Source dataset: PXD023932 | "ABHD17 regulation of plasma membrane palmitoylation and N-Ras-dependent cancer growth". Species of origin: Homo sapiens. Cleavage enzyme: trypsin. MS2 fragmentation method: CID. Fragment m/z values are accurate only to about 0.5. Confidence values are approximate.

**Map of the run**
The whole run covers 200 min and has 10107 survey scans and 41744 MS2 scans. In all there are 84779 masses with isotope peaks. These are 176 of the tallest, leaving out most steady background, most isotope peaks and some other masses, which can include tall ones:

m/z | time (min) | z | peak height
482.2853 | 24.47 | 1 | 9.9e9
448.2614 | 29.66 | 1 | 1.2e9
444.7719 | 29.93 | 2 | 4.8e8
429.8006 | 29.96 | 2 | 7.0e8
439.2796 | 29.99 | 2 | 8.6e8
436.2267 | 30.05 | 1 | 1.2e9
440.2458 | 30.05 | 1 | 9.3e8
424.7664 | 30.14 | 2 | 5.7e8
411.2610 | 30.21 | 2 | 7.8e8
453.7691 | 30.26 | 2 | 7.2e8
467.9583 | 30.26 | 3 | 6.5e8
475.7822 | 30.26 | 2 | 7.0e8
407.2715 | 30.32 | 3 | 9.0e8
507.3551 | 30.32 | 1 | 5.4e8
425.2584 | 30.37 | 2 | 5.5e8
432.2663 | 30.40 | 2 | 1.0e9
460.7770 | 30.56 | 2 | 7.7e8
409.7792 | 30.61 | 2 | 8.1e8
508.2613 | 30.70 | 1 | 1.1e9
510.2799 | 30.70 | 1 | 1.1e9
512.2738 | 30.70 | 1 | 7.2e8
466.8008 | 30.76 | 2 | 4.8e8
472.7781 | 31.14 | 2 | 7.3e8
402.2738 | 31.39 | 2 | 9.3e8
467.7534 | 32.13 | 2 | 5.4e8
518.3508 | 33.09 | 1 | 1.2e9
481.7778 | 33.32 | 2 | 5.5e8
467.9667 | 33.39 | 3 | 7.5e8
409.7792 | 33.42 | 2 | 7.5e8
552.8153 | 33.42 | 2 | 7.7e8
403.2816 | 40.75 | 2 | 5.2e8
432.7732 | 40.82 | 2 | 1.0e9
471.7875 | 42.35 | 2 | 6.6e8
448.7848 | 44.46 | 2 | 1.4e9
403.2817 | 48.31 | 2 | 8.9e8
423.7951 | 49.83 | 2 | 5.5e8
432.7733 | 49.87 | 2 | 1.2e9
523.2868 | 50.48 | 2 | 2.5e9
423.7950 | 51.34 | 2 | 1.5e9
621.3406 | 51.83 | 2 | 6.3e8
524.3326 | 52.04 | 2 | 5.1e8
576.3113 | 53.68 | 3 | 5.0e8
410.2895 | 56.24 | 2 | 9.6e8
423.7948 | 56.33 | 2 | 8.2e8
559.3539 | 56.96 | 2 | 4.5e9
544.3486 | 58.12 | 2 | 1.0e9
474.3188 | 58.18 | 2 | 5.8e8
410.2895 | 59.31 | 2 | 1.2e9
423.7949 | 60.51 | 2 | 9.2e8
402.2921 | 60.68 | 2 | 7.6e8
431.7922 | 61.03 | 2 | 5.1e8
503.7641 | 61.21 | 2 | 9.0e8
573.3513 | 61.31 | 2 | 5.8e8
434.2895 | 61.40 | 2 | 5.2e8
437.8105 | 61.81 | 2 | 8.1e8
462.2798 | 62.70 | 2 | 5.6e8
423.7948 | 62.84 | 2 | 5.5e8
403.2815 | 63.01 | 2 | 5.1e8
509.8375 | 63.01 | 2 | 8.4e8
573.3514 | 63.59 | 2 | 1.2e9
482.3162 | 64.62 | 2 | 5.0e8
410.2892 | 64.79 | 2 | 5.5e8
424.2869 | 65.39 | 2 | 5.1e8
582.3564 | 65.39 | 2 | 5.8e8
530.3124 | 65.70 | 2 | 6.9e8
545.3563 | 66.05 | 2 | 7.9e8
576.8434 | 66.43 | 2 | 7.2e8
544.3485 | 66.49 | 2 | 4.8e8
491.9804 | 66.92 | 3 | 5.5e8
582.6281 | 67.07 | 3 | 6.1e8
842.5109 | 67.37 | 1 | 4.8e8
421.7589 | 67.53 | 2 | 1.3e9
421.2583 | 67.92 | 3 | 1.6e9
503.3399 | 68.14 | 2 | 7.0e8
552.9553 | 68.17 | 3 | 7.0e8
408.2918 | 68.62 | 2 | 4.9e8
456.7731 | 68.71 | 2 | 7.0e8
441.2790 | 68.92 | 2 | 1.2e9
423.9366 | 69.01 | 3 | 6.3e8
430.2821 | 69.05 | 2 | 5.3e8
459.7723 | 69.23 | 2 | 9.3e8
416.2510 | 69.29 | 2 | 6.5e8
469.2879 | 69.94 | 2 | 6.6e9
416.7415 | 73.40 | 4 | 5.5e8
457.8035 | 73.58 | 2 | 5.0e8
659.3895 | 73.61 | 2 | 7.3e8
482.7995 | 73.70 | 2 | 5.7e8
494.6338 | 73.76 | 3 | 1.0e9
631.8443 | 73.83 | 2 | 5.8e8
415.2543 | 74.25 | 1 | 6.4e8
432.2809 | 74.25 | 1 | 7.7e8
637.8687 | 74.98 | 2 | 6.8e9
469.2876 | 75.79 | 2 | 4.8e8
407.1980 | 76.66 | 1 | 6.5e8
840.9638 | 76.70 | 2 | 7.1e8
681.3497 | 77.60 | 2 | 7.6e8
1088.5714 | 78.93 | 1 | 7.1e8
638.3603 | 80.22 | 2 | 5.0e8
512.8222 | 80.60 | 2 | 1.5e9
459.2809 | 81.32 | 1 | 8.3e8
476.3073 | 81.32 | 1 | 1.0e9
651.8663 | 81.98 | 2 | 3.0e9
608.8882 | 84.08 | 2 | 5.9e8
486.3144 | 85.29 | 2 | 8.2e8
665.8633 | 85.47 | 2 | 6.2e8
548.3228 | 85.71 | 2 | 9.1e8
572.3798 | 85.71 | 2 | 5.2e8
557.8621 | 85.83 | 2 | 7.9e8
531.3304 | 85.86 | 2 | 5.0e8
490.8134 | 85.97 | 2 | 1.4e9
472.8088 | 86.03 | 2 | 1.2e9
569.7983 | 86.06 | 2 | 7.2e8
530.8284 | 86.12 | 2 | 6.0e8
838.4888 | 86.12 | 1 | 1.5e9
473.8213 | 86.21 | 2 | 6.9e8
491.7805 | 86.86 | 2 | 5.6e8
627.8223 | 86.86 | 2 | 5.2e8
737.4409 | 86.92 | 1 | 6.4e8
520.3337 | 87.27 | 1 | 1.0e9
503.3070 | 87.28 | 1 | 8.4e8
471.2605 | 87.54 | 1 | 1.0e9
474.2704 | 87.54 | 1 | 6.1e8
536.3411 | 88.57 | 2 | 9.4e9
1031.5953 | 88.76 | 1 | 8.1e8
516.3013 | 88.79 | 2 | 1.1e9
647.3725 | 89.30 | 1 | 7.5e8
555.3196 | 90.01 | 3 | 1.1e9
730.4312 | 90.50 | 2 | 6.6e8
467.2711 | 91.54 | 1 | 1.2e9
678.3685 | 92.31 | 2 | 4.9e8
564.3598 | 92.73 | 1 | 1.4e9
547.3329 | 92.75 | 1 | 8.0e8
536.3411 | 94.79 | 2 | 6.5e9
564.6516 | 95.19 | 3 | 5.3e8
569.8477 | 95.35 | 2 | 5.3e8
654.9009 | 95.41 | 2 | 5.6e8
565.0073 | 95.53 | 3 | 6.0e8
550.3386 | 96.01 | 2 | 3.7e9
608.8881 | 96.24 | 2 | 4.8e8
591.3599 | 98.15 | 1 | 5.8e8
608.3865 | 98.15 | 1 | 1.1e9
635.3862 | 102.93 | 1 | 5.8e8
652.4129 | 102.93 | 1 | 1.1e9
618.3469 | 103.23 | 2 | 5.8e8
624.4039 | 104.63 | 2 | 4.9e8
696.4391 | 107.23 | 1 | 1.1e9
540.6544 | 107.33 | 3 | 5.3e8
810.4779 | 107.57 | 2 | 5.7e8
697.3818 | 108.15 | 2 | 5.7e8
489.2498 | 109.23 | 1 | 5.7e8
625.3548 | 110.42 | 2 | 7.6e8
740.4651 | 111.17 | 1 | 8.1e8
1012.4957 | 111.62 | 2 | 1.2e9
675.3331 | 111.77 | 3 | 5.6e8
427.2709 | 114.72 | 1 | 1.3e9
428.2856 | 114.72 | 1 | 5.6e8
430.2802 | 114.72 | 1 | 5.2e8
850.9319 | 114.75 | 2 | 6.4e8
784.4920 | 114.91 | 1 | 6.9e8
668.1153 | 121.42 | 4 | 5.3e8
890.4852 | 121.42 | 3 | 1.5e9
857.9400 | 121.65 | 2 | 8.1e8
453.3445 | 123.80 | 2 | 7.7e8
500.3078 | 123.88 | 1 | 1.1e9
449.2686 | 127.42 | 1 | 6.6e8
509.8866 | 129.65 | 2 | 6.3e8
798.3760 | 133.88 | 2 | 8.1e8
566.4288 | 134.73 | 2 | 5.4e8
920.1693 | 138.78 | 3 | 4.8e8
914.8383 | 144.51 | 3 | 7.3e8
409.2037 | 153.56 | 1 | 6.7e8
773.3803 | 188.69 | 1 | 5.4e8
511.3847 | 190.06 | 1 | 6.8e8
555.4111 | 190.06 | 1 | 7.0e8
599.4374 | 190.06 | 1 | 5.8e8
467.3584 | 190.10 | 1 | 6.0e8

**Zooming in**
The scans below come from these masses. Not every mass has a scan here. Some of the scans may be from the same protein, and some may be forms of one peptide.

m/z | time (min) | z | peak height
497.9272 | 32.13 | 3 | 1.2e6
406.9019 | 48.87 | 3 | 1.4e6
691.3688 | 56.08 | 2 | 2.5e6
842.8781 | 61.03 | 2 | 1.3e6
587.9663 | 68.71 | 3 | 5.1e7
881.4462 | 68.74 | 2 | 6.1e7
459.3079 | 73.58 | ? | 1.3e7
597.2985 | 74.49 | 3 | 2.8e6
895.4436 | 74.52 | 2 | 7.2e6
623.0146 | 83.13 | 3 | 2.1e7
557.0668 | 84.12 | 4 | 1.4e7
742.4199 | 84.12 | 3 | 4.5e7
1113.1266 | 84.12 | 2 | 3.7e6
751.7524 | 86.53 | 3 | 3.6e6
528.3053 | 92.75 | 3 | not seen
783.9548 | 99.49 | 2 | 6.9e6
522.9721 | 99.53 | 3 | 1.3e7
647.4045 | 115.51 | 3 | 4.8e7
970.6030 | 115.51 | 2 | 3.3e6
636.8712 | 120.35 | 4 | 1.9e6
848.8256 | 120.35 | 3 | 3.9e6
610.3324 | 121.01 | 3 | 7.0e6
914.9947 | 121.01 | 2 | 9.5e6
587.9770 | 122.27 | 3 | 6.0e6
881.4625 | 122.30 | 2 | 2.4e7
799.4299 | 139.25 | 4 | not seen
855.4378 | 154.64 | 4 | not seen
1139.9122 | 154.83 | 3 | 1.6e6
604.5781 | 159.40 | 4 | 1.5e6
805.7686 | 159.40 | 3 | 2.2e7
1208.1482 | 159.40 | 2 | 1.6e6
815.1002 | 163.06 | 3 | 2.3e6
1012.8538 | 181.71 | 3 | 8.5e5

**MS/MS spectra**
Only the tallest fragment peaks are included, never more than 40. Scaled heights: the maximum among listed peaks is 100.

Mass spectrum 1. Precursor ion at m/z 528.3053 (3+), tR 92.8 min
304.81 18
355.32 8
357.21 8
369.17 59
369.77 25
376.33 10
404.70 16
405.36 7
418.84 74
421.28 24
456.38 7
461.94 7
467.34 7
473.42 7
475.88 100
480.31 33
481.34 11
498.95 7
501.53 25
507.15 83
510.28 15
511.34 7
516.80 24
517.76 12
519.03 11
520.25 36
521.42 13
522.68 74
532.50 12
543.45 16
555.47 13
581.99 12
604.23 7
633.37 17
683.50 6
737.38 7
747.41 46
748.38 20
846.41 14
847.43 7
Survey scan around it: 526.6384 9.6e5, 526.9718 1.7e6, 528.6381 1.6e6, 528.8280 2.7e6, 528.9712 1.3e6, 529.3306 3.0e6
Marked peaks:
421.28	y3+ +VM[Oxidation]R
520.25	y4+ +V
633.37	y5+ +L
747.41	y6+ +N
846.41	y7+ +V
480.31	b2+ +[TMT6plex]-LH
304.81	b3++ +Q
737.38	b4+ +E
369.17	b4++
418.84	b5++ +V
475.88	b6++ +N
532.50	b7++ +L
581.99	b8++ +V
543.45	y9-H2O++
522.68	precursor-H2O+++
481.34	b2+ iso1
521.42	y4+ iso1
748.38	y6+ iso1
847.43	y7+ iso1
Leading candidate: [TMT6plex]-LHQEVNLVVM[Oxidation]R
P(correct): 0.99
Source protein: T-cell surface glycoprotein CD4 (CD4, P01730)

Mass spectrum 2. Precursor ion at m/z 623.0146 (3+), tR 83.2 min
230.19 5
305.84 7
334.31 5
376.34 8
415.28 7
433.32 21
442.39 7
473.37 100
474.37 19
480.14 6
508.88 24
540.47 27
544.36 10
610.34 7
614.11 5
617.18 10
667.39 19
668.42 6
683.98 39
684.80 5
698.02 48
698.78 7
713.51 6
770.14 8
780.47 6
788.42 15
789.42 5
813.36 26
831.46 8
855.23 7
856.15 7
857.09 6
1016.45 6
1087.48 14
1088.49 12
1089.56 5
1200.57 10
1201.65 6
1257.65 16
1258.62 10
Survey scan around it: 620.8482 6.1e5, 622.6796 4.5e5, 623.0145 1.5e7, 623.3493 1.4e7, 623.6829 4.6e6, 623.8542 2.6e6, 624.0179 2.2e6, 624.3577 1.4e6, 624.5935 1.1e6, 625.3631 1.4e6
Marked peaks:
376.34	y1+ +K[TMT6plex]
473.37	y2+ +P
610.34	y3+ +H
305.84	y3++
667.39	y4+ +G
334.31	y4++
780.47	y5+ +L
540.47	y10++
713.51	y13++ +AC[Carbamidomethyl]D
770.14	y14++ +I
442.39	b2+ +[TMT6plex]-VI
788.42	b5+ +AC[Carbamidomethyl]D
480.14	b8++ +GGG
1016.45	b9+ +G
508.88	b9++
1087.48	b10+ +A
544.36	b10++
1200.57	b11+ +L
1257.65	b12+ +G
698.02	b13++ +H
617.18	precursor-H2O+++
474.37	y2+ iso1
668.42	y4+ iso1
789.42	b5+ iso1
1201.65	b11+ iso1
1258.62	b12+ iso1
Leading candidate: [TMT6plex]-VIAC[Carbamidomethyl]DGGGGALGHPK[TMT6plex]
P(correct): 0.99
Source protein: NADH dehydrogenase [ubiquinone] iron-sulfur protein 6, mitochondrial (NDUFS6, O75380)

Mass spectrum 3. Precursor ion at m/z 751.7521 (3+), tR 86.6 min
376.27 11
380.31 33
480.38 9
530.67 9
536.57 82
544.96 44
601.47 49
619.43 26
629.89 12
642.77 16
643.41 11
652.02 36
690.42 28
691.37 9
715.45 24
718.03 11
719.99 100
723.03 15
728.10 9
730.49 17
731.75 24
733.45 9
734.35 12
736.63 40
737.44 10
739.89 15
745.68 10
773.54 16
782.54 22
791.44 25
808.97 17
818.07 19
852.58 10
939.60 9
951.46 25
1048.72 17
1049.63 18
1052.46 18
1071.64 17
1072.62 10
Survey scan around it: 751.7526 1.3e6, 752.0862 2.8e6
Marked peaks:
376.27	y1+ +K[TMT6plex]
619.43	y3+ +S[Formyl]Q
690.42	y4+ +A
791.44	y5+ +T
951.46	y6+ +C[Carbamidomethyl]
1052.46	y7+ +T
380.31	b3++ +[TMT6plex]-K[TMT6plex]GD
480.38	b5++ +TV
544.96	b6++ +E
601.47	b7++ +L
652.02	b8++ +T
731.75	b9++ +C[Carbamidomethyl]
782.54	b10++ +T
818.07	b11++ +A
939.60	b13++ +S[Formyl]Q
1071.64	b6-NH3+
723.03	b9-H2O++
808.97	b11-H2O++
691.37	y4+ iso1
1072.62	b6-NH3+ iso1
Leading candidate: [TMT6plex]-K[TMT6plex]GDTVELTC[Carbamidomethyl]TAS[Formyl]QK[TMT6plex]
P(correct): 0.90
Source protein: T-cell surface glycoprotein CD4 (CD4, P01730)

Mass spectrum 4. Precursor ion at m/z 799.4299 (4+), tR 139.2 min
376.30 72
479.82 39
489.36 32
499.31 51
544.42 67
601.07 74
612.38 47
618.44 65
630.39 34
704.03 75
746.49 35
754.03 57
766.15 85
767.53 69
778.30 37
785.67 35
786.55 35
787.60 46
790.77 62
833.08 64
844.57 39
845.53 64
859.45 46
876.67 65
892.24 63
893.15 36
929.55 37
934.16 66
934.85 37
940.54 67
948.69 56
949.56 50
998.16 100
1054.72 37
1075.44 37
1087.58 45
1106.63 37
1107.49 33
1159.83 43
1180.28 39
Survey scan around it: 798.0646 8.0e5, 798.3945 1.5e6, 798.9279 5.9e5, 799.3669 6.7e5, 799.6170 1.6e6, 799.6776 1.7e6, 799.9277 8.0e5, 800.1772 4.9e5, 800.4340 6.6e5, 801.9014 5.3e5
Marked peaks:
376.30	y1+ +K[TMT6plex]
618.44	y3+ +NQ
746.49	y4+ +Q
859.45	y5+ +L
833.08	y12++
876.67	y13++ +S
934.16	y14++ +D
998.16	y15++ +Q
1054.72	y16++ +L
630.39	b4+
845.53	b6+ +SQ
1087.58	b8+ +LE
766.15	b12++
612.38	b4-H2O+
940.54	b7-H2O+ or y6-H2O+
Leading candidate: [TMT6plex]-TLSVSQLELQDSGTWTC[Carbamidomethyl]TVLQNQK[TMT6plex]
P(correct): 0.99
Source protein: T-cell surface glycoprotein CD4 (CD4, P01730)

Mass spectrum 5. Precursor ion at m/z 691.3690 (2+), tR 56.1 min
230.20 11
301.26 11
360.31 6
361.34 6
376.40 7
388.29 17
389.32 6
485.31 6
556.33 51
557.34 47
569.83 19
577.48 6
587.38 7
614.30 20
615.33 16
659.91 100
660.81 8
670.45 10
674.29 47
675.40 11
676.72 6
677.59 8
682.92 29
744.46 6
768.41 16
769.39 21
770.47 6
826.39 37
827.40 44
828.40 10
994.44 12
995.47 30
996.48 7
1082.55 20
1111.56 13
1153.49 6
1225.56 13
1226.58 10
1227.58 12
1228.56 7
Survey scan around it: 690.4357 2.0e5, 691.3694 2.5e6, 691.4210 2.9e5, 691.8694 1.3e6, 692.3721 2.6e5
Marked peaks:
556.33	y6+
768.41	y8+ +PD
994.44	y10+ +PE
301.26	b1+ +[TMT6plex]-A
388.29	b2+ +S
614.30	b4+ +PE
826.39	b6+ +PD
360.31	a2+
1082.55	a10+
Leading candidate: [TMT6plex]-ASPEPDAAAAPR
P(correct): 0.90
Source protein: SH2B adapter protein 2 (SH2B2, O14492)

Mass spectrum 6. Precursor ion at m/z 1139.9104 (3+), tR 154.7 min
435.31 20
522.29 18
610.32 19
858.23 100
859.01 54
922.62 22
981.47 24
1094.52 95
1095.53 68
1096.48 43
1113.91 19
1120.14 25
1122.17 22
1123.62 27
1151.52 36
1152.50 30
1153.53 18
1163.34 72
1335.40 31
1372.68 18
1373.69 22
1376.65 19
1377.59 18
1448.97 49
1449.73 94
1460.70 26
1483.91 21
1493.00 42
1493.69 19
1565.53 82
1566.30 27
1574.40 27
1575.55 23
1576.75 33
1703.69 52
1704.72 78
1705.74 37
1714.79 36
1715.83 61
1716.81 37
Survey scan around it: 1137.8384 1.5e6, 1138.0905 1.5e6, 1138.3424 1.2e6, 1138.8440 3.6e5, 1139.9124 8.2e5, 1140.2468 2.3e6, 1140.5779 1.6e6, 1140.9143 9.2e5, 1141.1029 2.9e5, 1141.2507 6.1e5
Marked peaks:
435.31	y3+ +YPR
522.29	y4+ +S
1372.68	y12+
1714.79	y16+
858.23	y16++
1493.69	y31++
981.47	b8+
1094.52	b9+ +L
1151.52	b10+ +G
1376.65	b13+ +PGA
1703.69	b17+
1448.97	b29++
1123.62	a10+
1095.53	b9+ iso1
1152.50	b10+ iso1
1377.59	b13+ iso1
Leading candidate: [TMT6plex]-TTC[Carbamidomethyl]SSGSALGPGAGAAQPSASPLEGLLDLSYPR
P(correct): 0.90
Source protein: CKLF-like MARVEL transmembrane domain-containing protein 7 (CMTM7, Q96FZ5)

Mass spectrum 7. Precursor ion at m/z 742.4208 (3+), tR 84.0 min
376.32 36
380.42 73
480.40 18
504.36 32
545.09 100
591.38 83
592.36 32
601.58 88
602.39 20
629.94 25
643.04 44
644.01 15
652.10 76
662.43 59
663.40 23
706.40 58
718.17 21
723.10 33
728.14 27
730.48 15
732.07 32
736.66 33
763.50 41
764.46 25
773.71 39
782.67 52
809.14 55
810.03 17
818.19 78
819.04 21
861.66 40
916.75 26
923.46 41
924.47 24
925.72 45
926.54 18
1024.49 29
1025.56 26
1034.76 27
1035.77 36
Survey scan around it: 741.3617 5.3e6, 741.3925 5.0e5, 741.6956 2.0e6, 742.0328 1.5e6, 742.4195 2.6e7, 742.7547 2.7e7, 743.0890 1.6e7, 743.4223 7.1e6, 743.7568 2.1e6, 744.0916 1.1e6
Compared with scan 3, this peptide measures about 27.99 Da lighter. Shared peaks include scan 3's b5++, b6++, b7++, b8++, b9++, b10++, b11++ and y1+. Shifted by that mass, divided by the ion's charge: scan 3's b13++ to 925.72, y3+ to 591.38, y4+ to 662.43, y5+ to 763.50, y6+ to 923.46.
Marked peaks:
376.32	y1+ +K[TMT6plex]
504.36	y2+ +Q
591.38	y3+ +S
662.43	y4+ +A
763.50	y5+ +T
923.46	y6+ +C[Carbamidomethyl]
1024.49	y7+ +T
380.42	b3++ +[TMT6plex]-K[TMT6plex]GD
480.40	b5++ +TV
545.09	b6++ +E
601.58	b7++ +L
652.10	b8++ +T
732.07	b9++ +C[Carbamidomethyl]
782.67	b10++ +T
818.19	b11++ +A
861.66	b12++ +S
925.72	b13++ +Q
916.75	b13-H2O++
736.66	precursor-H2O+++
592.36	y3+ iso1
663.40	y4+ iso1
764.46	y5+ iso1
924.47	y6+ iso1
Leading candidate: [TMT6plex]-K[TMT6plex]GDTVELTC[Carbamidomethyl]TASQK[TMT6plex]
P(correct): 0.99
Source protein: T-cell surface glycoprotein CD4 (CD4, P01730)

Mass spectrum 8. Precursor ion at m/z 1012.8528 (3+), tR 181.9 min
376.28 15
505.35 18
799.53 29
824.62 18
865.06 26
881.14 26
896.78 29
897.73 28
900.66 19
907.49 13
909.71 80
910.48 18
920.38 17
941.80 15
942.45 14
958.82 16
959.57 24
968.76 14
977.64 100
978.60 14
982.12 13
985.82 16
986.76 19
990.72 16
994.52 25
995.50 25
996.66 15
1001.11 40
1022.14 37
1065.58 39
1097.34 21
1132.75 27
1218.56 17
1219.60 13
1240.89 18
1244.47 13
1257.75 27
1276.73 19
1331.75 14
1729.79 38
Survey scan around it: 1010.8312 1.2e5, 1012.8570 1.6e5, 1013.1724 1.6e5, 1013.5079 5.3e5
Marked peaks:
376.28	y1+ +K[TMT6plex]
505.35	y2+ +E
986.76	y16++
799.53	b11++
865.06	b12++ +M
900.66	b13++ +A
1257.75	b21-H2O++
Leading candidate: [TMT6plex]-LC[Carbamidomethyl]YVALDFEQEMATVASSSSLEK[TMT6plex]
P(correct): 0.60
Source protein: POTE ankyrin domain family member F (POTEF, A5A3E0), if the peptide is right

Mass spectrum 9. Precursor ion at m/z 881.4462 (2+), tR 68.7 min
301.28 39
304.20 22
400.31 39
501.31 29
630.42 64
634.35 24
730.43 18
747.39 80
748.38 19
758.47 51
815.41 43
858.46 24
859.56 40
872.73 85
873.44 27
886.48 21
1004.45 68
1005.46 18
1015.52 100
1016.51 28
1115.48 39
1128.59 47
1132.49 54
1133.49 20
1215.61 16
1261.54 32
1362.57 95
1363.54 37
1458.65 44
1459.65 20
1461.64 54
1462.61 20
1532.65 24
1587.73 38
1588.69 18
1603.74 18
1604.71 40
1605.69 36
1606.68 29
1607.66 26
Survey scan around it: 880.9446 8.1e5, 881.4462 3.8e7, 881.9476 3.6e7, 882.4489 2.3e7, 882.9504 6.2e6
Marked peaks:
304.20	y2+ +ER
634.35	y5+ +SNE
747.39	y6+ +L
1004.45	y9+ +GAE
1132.49	y10+ +Q
1261.54	y11+ +E
1362.57	y12+ +T
1461.64	y13+ +V
301.28	b1+ +[TMT6plex]-A
400.31	b2+ +V
501.31	b3+ +T
630.42	b4+ +E
758.47	b5+ +Q
815.41	b6+ +G
886.48	b7+ +A
1015.52	b8+ +E
1128.59	b9+ +L
1215.61	b10+ +S
1458.65	b12+ +NE
1587.73	b13+ +E
1115.48	y10-NH3+
730.43	a5+
858.46	a7+ or y7-H2O+
872.73	precursor-H2O++
748.38	y6+ iso1
1005.46	y9+ iso1
1016.51	b8+ iso1
1133.49	y10+ iso1
1363.54	y12+ iso1
1459.65	b12+ iso1
1462.61	y13+ iso1
1588.69	b13+ iso1
Leading candidate: [TMT6plex]-AVTEQGAELSNEER
P(correct): 0.99
Source protein: 14-3-3 protein theta (YWHAQ, P27348)

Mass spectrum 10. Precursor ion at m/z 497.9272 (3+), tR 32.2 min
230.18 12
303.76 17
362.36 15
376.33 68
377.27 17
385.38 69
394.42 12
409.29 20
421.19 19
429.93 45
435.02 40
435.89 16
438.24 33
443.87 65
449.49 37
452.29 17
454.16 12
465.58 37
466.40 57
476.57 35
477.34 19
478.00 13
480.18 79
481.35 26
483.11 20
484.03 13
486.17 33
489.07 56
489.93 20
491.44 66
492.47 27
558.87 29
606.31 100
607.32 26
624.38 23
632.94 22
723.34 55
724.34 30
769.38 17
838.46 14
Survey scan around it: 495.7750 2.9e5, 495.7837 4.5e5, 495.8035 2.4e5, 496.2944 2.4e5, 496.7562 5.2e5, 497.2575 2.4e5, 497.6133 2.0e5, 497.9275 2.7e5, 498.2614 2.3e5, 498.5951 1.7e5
Marked peaks:
376.33	y1+ +K[TMT6plex]
491.44	y2+ +D
606.31	y3+ +D
769.38	y4+ +Y
385.38	y4++
435.02	y5++ +V
624.38	b6+
723.34	b7+ +V
362.36	b7++
443.87	b8++ +Y
558.87	b10++ +DD
421.19	b4-H2O+
303.76	y3++ or b6-H2O++
377.27	y1+ iso1
492.47	y2+ iso1
607.32	y3+ iso1
724.34	b7+ iso1
Leading candidate: VTHTGQVYDDK[TMT6plex]
P(correct): 0.99
Source protein: NADH dehydrogenase [ubiquinone] iron-sulfur protein 6, mitochondrial (NDUFS6, O75380)

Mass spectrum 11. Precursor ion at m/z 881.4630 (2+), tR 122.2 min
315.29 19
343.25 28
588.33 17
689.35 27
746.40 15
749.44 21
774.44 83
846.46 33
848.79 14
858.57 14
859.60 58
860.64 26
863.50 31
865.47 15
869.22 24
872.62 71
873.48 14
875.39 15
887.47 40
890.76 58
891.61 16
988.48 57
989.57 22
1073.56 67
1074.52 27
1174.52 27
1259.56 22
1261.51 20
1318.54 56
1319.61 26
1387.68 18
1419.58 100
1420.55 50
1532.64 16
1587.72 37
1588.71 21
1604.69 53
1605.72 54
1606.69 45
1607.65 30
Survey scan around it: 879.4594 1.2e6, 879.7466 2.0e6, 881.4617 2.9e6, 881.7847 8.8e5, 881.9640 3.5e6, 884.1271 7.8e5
Marked peaks:
689.35	y5+
875.39	y6+ +W
988.48	y7+ +L
1174.52	y9+ +GE
1261.51	y10+ +S
1318.54	y11+ +G
1419.58	y12+ +T
343.25	b1+ +[TMT6plex]-L
588.33	b4+ +TGS
774.44	b6+ +GE
887.47	b7+ +L
1073.56	b8+ +W
1259.56	b9+ +W
1387.68	b10+ +Q
1587.72	b12+ +AE
315.29	a1+
746.40	a6+
872.62	precursor-H2O++
989.57	y7+ iso1
1074.52	b8+ iso1
1319.61	y11+ iso1
1420.55	y12+ iso1
1588.71	b12+ iso1
Leading candidate: [TMT6plex]-LTGSGELWWQAER
P(correct): 0.99
Source protein: T-cell surface glycoprotein CD4 (CD4, P01730)

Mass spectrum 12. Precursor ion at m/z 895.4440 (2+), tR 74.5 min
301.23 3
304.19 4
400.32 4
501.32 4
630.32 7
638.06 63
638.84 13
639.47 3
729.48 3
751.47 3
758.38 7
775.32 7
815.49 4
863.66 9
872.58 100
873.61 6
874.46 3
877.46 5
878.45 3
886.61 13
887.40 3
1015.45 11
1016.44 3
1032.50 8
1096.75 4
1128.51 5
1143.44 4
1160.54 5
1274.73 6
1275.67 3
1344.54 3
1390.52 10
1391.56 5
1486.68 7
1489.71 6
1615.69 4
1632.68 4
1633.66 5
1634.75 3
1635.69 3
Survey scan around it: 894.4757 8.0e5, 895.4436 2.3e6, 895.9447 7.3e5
Compared with scan 9, this peptide measures about 28.00 Da heavier. The peaks in common include scan 9's b2+, b3+, b4+, b5+, b6+, b8+, b9+ and y2+. Moved by the same mass: that scan's b12+ to 1486.68, b13+ to 1615.69, y6+ to 775.32, y9+ to 1032.50, y10+ to 1160.54.
Marked peaks:
304.19	y2+ +ER
775.32	y6+
1032.50	y9+ +GAE
1160.54	y10+ +Q
1390.52	y12+ +TE
1489.71	y13+ +V
301.23	b1+ +[TMT6plex]-A
400.32	b2+ +V
501.32	b3+ +T
630.32	b4+ +E
758.38	b5+ +Q
815.49	b6+ +G
1015.45	b8+ +AE
1128.51	b9+ +L
1486.68	b12+ +S[Formyl]NE
1615.69	b13+ +E
1143.44	y10-NH3+
886.61	precursor-H2O++
1016.44	b8+ iso1
1391.56	y12+ iso1
Leading candidate: [TMT6plex]-AVTEQGAELS[Formyl]NEER
P(correct): 0.85
Source protein: 14-3-3 protein theta (YWHAQ, P27348)

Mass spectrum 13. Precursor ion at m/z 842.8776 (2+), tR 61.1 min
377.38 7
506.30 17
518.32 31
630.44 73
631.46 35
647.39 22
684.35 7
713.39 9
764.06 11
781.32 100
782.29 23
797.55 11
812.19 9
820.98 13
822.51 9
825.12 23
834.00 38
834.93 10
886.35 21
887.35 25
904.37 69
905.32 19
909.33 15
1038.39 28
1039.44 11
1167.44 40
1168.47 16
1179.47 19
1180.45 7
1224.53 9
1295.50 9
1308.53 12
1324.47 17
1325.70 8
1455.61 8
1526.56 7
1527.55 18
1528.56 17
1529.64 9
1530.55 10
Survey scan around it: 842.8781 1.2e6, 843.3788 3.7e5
Marked peaks:
518.32	y5+
647.39	y6+ +E
904.37	y8+ +QE
1179.47	y10+ +C[Carbamidomethyl]D
1308.53	y11+ +E
377.38	b1+ +[TMT6plex]-F
506.30	b2+ +E
781.32	b4+ +C[Carbamidomethyl]D
909.33	b5+ +Q
1038.39	b6+ +E
1167.44	b7+ +E
1224.53	b8+ +G
1295.50	b9+ +A
886.35	y8-H2O+
887.35	y8-NH3+
834.00	precursor-H2O++
782.29	b4+ iso1
905.32	y8+ iso1
1039.44	b6+ iso1
1168.47	b7+ iso1
1180.45	y10+ iso1
Leading candidate: [TMT6plex]-FEC[Carbamidomethyl]DQEEGANTR
P(correct): 0.99
Source protein: Interleukin-3 receptor subunit alpha (IL3RA, P26951)

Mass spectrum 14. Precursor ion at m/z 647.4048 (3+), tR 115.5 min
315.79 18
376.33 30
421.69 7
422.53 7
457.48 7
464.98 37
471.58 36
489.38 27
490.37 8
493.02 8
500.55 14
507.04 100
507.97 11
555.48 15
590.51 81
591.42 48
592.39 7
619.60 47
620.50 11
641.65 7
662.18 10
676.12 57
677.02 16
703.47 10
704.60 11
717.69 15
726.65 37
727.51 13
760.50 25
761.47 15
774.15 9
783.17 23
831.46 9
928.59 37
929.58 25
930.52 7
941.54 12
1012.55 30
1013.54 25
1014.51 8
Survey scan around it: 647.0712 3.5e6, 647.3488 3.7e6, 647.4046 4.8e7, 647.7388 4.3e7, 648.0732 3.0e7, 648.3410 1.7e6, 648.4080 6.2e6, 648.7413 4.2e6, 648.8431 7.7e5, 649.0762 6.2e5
Marked peaks:
376.33	y1+ +K[TMT6plex]
489.38	y2+ +L
590.51	y3+ +T
703.47	y4+ +I
760.50	y5+ +G
831.46	y6+ +A
928.59	y7+ +P
464.98	y7++
500.55	y8++ +A
315.79	b3++ +[TMT6plex]-RED
421.69	b5++ +LV
941.54	b6+ +V
471.58	b6++
1012.55	b7+ +A
507.04	b7++
555.48	b8++ +P
619.60	b10++ +AG
676.12	b11++ +I
726.65	b12++ +T
783.17	b13++ +L
704.60	y12-H2O++
774.15	b13-H2O++
641.65	precursor-H2O+++
490.37	y2+ iso1
761.47	y5+ iso1
929.58	y7+ iso1
Leading candidate: [TMT6plex]-REDLVVAPAGITLK[TMT6plex]
P(correct): 0.99
Source protein: Inosine-5'-monophosphate dehydrogenase 2 (IMPDH2, P12268)

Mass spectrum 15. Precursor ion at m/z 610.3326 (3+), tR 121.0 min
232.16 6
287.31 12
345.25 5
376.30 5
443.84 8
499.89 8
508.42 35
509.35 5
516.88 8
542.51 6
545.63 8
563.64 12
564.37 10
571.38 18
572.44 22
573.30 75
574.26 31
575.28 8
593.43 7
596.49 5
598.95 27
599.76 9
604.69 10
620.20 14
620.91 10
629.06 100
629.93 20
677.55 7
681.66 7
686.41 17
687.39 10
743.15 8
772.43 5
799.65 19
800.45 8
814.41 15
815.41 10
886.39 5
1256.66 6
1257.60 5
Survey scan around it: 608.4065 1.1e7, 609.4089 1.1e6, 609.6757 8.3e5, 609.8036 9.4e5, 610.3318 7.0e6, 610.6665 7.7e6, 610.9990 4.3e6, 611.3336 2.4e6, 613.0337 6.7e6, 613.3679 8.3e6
Marked peaks:
232.16	y2+ +GR
573.30	y5+ +PML
287.31	y5++
686.41	y6+ +L
814.41	y7+ +Q
571.38	b3+ +[TMT6plex]-DLI
772.43	b5+ +SN
886.39	b6+ +N
443.84	b6++
508.42	b7++ +E
572.44	b8++ +Q
1256.66	b9+ +L
629.06	b9++
799.65	b12++ +PML
620.91	y11-H2O++
743.15	y13++ or b11++
604.69	precursor-H2O+++
574.26	y5+ iso1
687.39	y6+ iso1
1257.60	b9+ iso1
Leading candidate: [TMT6plex]-DLISNNEQLPMLGR
P(correct): 0.99
Source protein: HLA class II histocompatibility antigen gamma chain (CD74, P04233)

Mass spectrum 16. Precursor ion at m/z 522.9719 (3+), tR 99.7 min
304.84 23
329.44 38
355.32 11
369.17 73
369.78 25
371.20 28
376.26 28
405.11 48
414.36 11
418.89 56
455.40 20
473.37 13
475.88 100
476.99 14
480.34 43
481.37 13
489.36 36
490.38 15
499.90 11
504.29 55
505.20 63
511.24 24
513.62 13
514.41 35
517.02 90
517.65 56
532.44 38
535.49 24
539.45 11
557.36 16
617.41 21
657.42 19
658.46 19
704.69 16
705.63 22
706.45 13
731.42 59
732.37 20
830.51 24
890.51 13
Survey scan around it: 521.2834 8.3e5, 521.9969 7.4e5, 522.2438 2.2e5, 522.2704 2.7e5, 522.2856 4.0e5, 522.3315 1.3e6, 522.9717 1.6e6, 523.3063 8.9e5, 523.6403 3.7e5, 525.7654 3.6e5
Compared with scan 1, the neutral mass is about 16.00 Da lighter. The peaks in common include scan 1's b3++, b4++, b5++, b6++ and b7++. Moved by the same mass: scan 1's y3+ to 405.11, y4+ to 504.29, y5+ to 617.41, y6+ to 731.42, y7+ to 830.51.
Marked peaks:
405.11	y3+ +VMR
504.29	y4+ +V
617.41	y5+ +L
731.42	y6+ +N
830.51	y7+ +V
304.84	b3++ +[TMT6plex]-LHQ
369.17	b4++ +E
418.89	b5++ +V
475.88	b6++ +N
532.44	b7++ +L
535.49	y9-H2O++
480.34	b2+ or y8++
517.02	precursor-H2O+++
732.37	y6+ iso1
Leading candidate: [TMT6plex]-LHQEVNLVVMR
P(correct): 0.99
Source protein: T-cell surface glycoprotein CD4 (CD4, P01730)

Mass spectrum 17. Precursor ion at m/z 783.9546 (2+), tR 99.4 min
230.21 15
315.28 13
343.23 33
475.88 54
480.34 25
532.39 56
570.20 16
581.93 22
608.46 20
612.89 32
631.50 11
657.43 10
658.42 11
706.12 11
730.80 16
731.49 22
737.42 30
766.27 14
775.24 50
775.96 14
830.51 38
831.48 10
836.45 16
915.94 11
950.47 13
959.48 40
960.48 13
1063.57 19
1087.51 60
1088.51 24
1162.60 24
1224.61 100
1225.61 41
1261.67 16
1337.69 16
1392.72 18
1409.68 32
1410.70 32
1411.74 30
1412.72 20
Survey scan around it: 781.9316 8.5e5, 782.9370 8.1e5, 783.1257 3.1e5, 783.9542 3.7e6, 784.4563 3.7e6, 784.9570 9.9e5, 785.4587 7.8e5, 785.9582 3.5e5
Same neutral mass as scan 16, in a different charge state and at about the same time. The peaks in common include scan 16's b6++, b7++, y6+ and y7+.
Marked peaks:
731.49	y6+
830.51	y7+ +V
959.48	y8+ +E
1087.51	y9+ +Q
1224.61	y10+ +H
612.89	y10++
343.23	b1+ +[TMT6plex]-L
608.46	b3+ +HQ
737.42	b4+ +E
836.45	b5+ +V
950.47	b6+ +N
475.88	b6++
1063.57	b7+ +L
532.39	b7++
1162.60	b8+ +V
581.93	b8++
1261.67	b9+ +V
631.50	b9++
1392.72	b10+ +M
315.28	a1+
480.34	b2+ or y8++
775.24	precursor-H2O++
831.48	y7+ iso1
960.48	y8+ iso1
1088.51	y9+ iso1
1225.61	y10+ iso1
Leading candidate: [TMT6plex]-LHQEVNLVVMR
P(correct): 0.99
Source protein: T-cell surface glycoprotein CD4 (CD4, P01730)

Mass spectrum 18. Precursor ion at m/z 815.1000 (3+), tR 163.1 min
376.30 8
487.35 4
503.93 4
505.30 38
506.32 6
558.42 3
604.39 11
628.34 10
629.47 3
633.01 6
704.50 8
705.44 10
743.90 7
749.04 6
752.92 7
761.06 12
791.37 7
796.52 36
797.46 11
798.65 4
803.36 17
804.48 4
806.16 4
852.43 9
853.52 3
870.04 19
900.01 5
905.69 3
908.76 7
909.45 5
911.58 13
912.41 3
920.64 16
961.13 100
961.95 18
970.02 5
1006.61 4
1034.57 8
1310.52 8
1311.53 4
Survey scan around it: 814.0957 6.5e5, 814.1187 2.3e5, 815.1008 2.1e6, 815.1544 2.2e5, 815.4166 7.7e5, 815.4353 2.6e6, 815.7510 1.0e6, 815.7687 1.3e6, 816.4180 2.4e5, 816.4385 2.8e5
Marked peaks:
376.30	y1+ +K[TMT6plex]
505.30	y2+ +E
604.39	y3+ +V
705.44	y4+ +T
852.43	y5+ +F
1310.52	b9+
704.50	b10++ +P
761.06	b11++ +L
796.52	b12++ +A
870.04	b13++ +F
920.64	b14++ +T
970.02	b15++ +V
487.35	y2-H2O+
558.42	y8-H2O++
911.58	b14-H2O++
961.13	b15-H2O++
506.32	y2+ iso1
853.52	y5+ iso1
1311.53	b9+ iso1
Leading candidate: [TMT6plex]-EGEQVEFS[Formyl]FPLAFTVEK[TMT6plex]
P(correct): 0.30
Source protein: T-cell surface glycoprotein CD4 (CD4, P01730), if the peptide is right

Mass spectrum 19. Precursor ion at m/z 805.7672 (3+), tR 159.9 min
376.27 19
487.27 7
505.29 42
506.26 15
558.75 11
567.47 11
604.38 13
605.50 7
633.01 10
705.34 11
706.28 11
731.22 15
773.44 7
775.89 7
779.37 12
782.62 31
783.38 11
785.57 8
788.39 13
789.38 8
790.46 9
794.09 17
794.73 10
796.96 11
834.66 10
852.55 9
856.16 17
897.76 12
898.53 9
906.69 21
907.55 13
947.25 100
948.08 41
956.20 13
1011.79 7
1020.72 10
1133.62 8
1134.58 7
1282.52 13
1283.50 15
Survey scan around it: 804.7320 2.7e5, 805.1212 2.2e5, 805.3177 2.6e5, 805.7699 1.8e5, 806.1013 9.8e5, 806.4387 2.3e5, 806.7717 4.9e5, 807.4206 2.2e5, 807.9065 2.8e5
Marked peaks:
376.27	y1+ +K[TMT6plex]
505.29	y2+ +E
604.38	y3+ +V
705.34	y4+ +T
852.55	y5+ +F
1133.62	y8+ +PLA
567.47	y8++
1282.52	b9+
782.62	b12++ +PLA
856.16	b13++ +F
906.69	b14++ +T
956.20	b15++ +V
1020.72	b16++ +E
487.27	y2-H2O+
633.01	b9-H2O++
773.44	b12-H2O++
947.25	b15-H2O++
506.26	y2+ iso1
605.50	y3+ iso1
1134.58	y8+ iso1
Leading candidate: [TMT6plex]-EGEQVEFSFPLAFTVEK[TMT6plex]
P(correct): 0.90
Source protein: T-cell surface glycoprotein CD4 (CD4, P01730)

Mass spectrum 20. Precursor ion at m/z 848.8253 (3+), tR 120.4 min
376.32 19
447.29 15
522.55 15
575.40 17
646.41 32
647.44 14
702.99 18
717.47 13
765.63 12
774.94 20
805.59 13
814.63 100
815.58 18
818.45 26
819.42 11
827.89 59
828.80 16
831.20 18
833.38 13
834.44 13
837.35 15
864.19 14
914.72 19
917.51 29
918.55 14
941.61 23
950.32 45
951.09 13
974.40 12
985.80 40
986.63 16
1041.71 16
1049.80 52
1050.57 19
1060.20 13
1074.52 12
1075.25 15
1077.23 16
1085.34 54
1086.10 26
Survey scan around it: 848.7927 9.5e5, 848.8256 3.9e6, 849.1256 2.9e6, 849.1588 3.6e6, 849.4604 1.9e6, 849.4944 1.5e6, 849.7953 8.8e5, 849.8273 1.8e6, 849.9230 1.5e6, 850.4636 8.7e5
Marked peaks:
376.32	y1+ +K[TMT6plex]
447.29	y2+ +A
575.40	y3+ +Q
646.41	y4+ +A
717.47	y5+ +A
818.45	y6+ +T
917.51	y7+ +V
814.63	b13++
864.19	b14++ +V
914.72	b15++ +T
950.32	b16++ +A
985.80	b17++ +A
1049.80	b18++ +Q
1085.34	b19++ +A
805.59	b13-H2O++
647.44	y4+ iso1
819.42	y6+ iso1
918.55	y7+ iso1
Leading candidate: DK[TMT6plex]YPNLQVIGGNVVTAAQAK[TMT6plex]
P(correct): 0.90
Source protein: Inosine-5'-monophosphate dehydrogenase 2 (IMPDH2, P12268)

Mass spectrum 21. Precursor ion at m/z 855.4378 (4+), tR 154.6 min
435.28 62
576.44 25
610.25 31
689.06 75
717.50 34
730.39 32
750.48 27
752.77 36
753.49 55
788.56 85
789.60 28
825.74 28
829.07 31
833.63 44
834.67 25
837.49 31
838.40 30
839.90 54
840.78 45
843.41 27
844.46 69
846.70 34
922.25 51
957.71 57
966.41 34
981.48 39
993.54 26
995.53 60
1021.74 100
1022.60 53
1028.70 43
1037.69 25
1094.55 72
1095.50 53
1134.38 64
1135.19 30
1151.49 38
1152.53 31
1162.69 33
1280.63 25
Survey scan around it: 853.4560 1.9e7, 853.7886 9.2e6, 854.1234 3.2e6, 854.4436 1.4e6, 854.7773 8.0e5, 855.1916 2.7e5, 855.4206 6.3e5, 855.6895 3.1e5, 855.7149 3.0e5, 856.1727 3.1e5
Marked peaks:
435.28	y3+ +YPR
750.48	y6+ +DLS
730.39	y13++
922.25	y17++
957.71	y18++ +A
1021.74	y20++ +GA
1134.38	y23++ +PGA
981.48	b8+
1094.55	b9+ +L
1151.49	b10+ +G
576.44	b10++
788.56	b16++
843.41	b17-H2O++
1162.69	y10+ or y24++
1095.50	b9+ iso1
1152.53	b10+ iso1
Leading candidate: [TMT6plex]-TTC[Carbamidomethyl]SSGSALGPGAGAAQPSASPLEGLLDLSYPR isolated at M+1
P(correct): 0.90
Source protein: CKLF-like MARVEL transmembrane domain-containing protein 7 (CMTM7, Q96FZ5)

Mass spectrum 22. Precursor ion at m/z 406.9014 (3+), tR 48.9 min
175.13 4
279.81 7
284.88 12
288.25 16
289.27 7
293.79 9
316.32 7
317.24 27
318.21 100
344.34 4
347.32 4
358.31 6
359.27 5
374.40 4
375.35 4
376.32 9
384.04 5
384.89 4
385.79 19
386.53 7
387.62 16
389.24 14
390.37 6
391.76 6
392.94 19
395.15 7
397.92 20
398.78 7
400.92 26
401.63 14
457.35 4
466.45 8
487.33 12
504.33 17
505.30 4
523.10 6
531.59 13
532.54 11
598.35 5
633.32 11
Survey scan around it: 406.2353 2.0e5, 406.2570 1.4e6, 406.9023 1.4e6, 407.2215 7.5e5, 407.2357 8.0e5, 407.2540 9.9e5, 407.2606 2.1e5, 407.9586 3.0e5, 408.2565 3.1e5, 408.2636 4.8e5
Marked peaks:
175.13	y1+ +R
288.25	y2+ +L
504.33	y4+ +SE
633.32	y5+ +E
317.24	y5++
487.33	b2+ +EK[TMT6plex]
293.79	b3++ +V
466.45	b6++ +ESE
392.94	b5-H2O++
400.92	precursor-H2O+++
505.30	y4+ iso1
Leading candidate: EK[TMT6plex]VESELR
P(correct): 0.95
Source protein: 14-3-3 protein theta (YWHAQ, P27348)

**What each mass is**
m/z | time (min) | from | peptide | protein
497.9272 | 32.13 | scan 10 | VTHTGQVYDDK[TMT6plex] | NDUFS6
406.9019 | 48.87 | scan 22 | EK[TMT6plex]VESELR | YWHAQ
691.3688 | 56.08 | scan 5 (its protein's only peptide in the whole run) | [TMT6plex]-ASPEPDAAAAPR | SH2B2 (rests on one peptide)
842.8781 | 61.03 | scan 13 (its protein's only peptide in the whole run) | [TMT6plex]-FEC[Carbamidomethyl]DQEEGANTR | IL3RA (rests on one peptide)
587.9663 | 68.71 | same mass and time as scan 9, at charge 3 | [TMT6plex]-AVTEQGAELSNEER | YWHAQ
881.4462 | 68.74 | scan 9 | [TMT6plex]-AVTEQGAELSNEER | YWHAQ
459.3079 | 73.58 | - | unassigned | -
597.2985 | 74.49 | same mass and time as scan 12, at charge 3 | [TMT6plex]-AVTEQGAELS[Formyl]NEER | YWHAQ
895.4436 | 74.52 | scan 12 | [TMT6plex]-AVTEQGAELS[Formyl]NEER | YWHAQ
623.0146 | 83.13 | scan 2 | [TMT6plex]-VIAC[Carbamidomethyl]DGGGGALGHPK[TMT6plex] | NDUFS6
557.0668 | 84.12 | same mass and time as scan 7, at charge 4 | [TMT6plex]-K[TMT6plex]GDTVELTC[Carbamidomethyl]TASQK[TMT6plex] | CD4
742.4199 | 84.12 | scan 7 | [TMT6plex]-K[TMT6plex]GDTVELTC[Carbamidomethyl]TASQK[TMT6plex] | CD4
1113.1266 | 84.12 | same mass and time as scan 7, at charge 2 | [TMT6plex]-K[TMT6plex]GDTVELTC[Carbamidomethyl]TASQK[TMT6plex] | CD4
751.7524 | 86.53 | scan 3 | [TMT6plex]-K[TMT6plex]GDTVELTC[Carbamidomethyl]TAS[Formyl]QK[TMT6plex] | CD4
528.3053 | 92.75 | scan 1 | [TMT6plex]-LHQEVNLVVM[Oxidation]R | CD4
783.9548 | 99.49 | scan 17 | [TMT6plex]-LHQEVNLVVMR | CD4
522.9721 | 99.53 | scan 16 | [TMT6plex]-LHQEVNLVVMR | CD4
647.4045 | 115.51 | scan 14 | [TMT6plex]-REDLVVAPAGITLK[TMT6plex] | IMPDH2
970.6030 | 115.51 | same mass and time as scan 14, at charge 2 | [TMT6plex]-REDLVVAPAGITLK[TMT6plex] | IMPDH2
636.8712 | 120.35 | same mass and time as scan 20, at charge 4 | DK[TMT6plex]YPNLQVIGGNVVTAAQAK[TMT6plex] | IMPDH2
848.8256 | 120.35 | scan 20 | DK[TMT6plex]YPNLQVIGGNVVTAAQAK[TMT6plex] | IMPDH2
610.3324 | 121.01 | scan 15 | [TMT6plex]-DLISNNEQLPMLGR | CD74
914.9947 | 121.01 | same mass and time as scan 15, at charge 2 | [TMT6plex]-DLISNNEQLPMLGR | CD74
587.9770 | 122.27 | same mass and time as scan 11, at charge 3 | [TMT6plex]-LTGSGELWWQAER | CD4
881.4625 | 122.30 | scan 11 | [TMT6plex]-LTGSGELWWQAER | CD4
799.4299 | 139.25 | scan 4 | [TMT6plex]-TLSVSQLELQDSGTWTC[Carbamidomethyl]TVLQNQK[TMT6plex] | CD4
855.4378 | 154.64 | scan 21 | [TMT6plex]-TTC[Carbamidomethyl]SSGSALGPGAGAAQPSASPLEGLLDLSYPR isolated at M+1 | CMTM7
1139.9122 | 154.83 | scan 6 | [TMT6plex]-TTC[Carbamidomethyl]SSGSALGPGAGAAQPSASPLEGLLDLSYPR | CMTM7
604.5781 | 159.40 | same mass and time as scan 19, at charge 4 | [TMT6plex]-EGEQVEFSFPLAFTVEK[TMT6plex] | CD4
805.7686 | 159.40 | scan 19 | [TMT6plex]-EGEQVEFSFPLAFTVEK[TMT6plex] | CD4
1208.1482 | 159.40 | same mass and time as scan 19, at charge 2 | [TMT6plex]-EGEQVEFSFPLAFTVEK[TMT6plex] | CD4
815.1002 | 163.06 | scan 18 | [TMT6plex]-EGEQVEFS[Formyl]FPLAFTVEK[TMT6plex] (only a guess) | CD4, if the peptide is right
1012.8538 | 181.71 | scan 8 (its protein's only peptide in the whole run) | [TMT6plex]-LC[Carbamidomethyl]YVALDFEQEMATVASSSSLEK[TMT6plex] (uncertain) | POTEF, if the peptide is right (rests on one peptide)

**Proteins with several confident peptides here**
- Scans 1, 3, 4, 7, 11, 16, 17 and 19: 5 peptides of T-cell surface glycoprotein CD4 (CD4, P01730). These scans cover residues 33-46, 168-191, 215-244 and 308-318 of its 458 residues. Scan 18 may belong here too.
- Scans 2 and 10: 2 peptides of NADH dehydrogenase [ubiquinone] iron-sulfur protein 6, mitochondrial (NDUFS6, O75380). These scans cover residues 39-49 and 84-98 of its 124 residues.
- Scans 9, 12 and 22: 2 peptides of 14-3-3 protein theta (YWHAQ, P27348). These scans cover residues 28-41 and 84-91 of its 245 residues.
- Scans 14 and 20: 2 peptides of Inosine-5'-monophosphate dehydrogenase 2 (IMPDH2, P12268). These scans cover residues 182-195 and 292-311 of its 514 residues.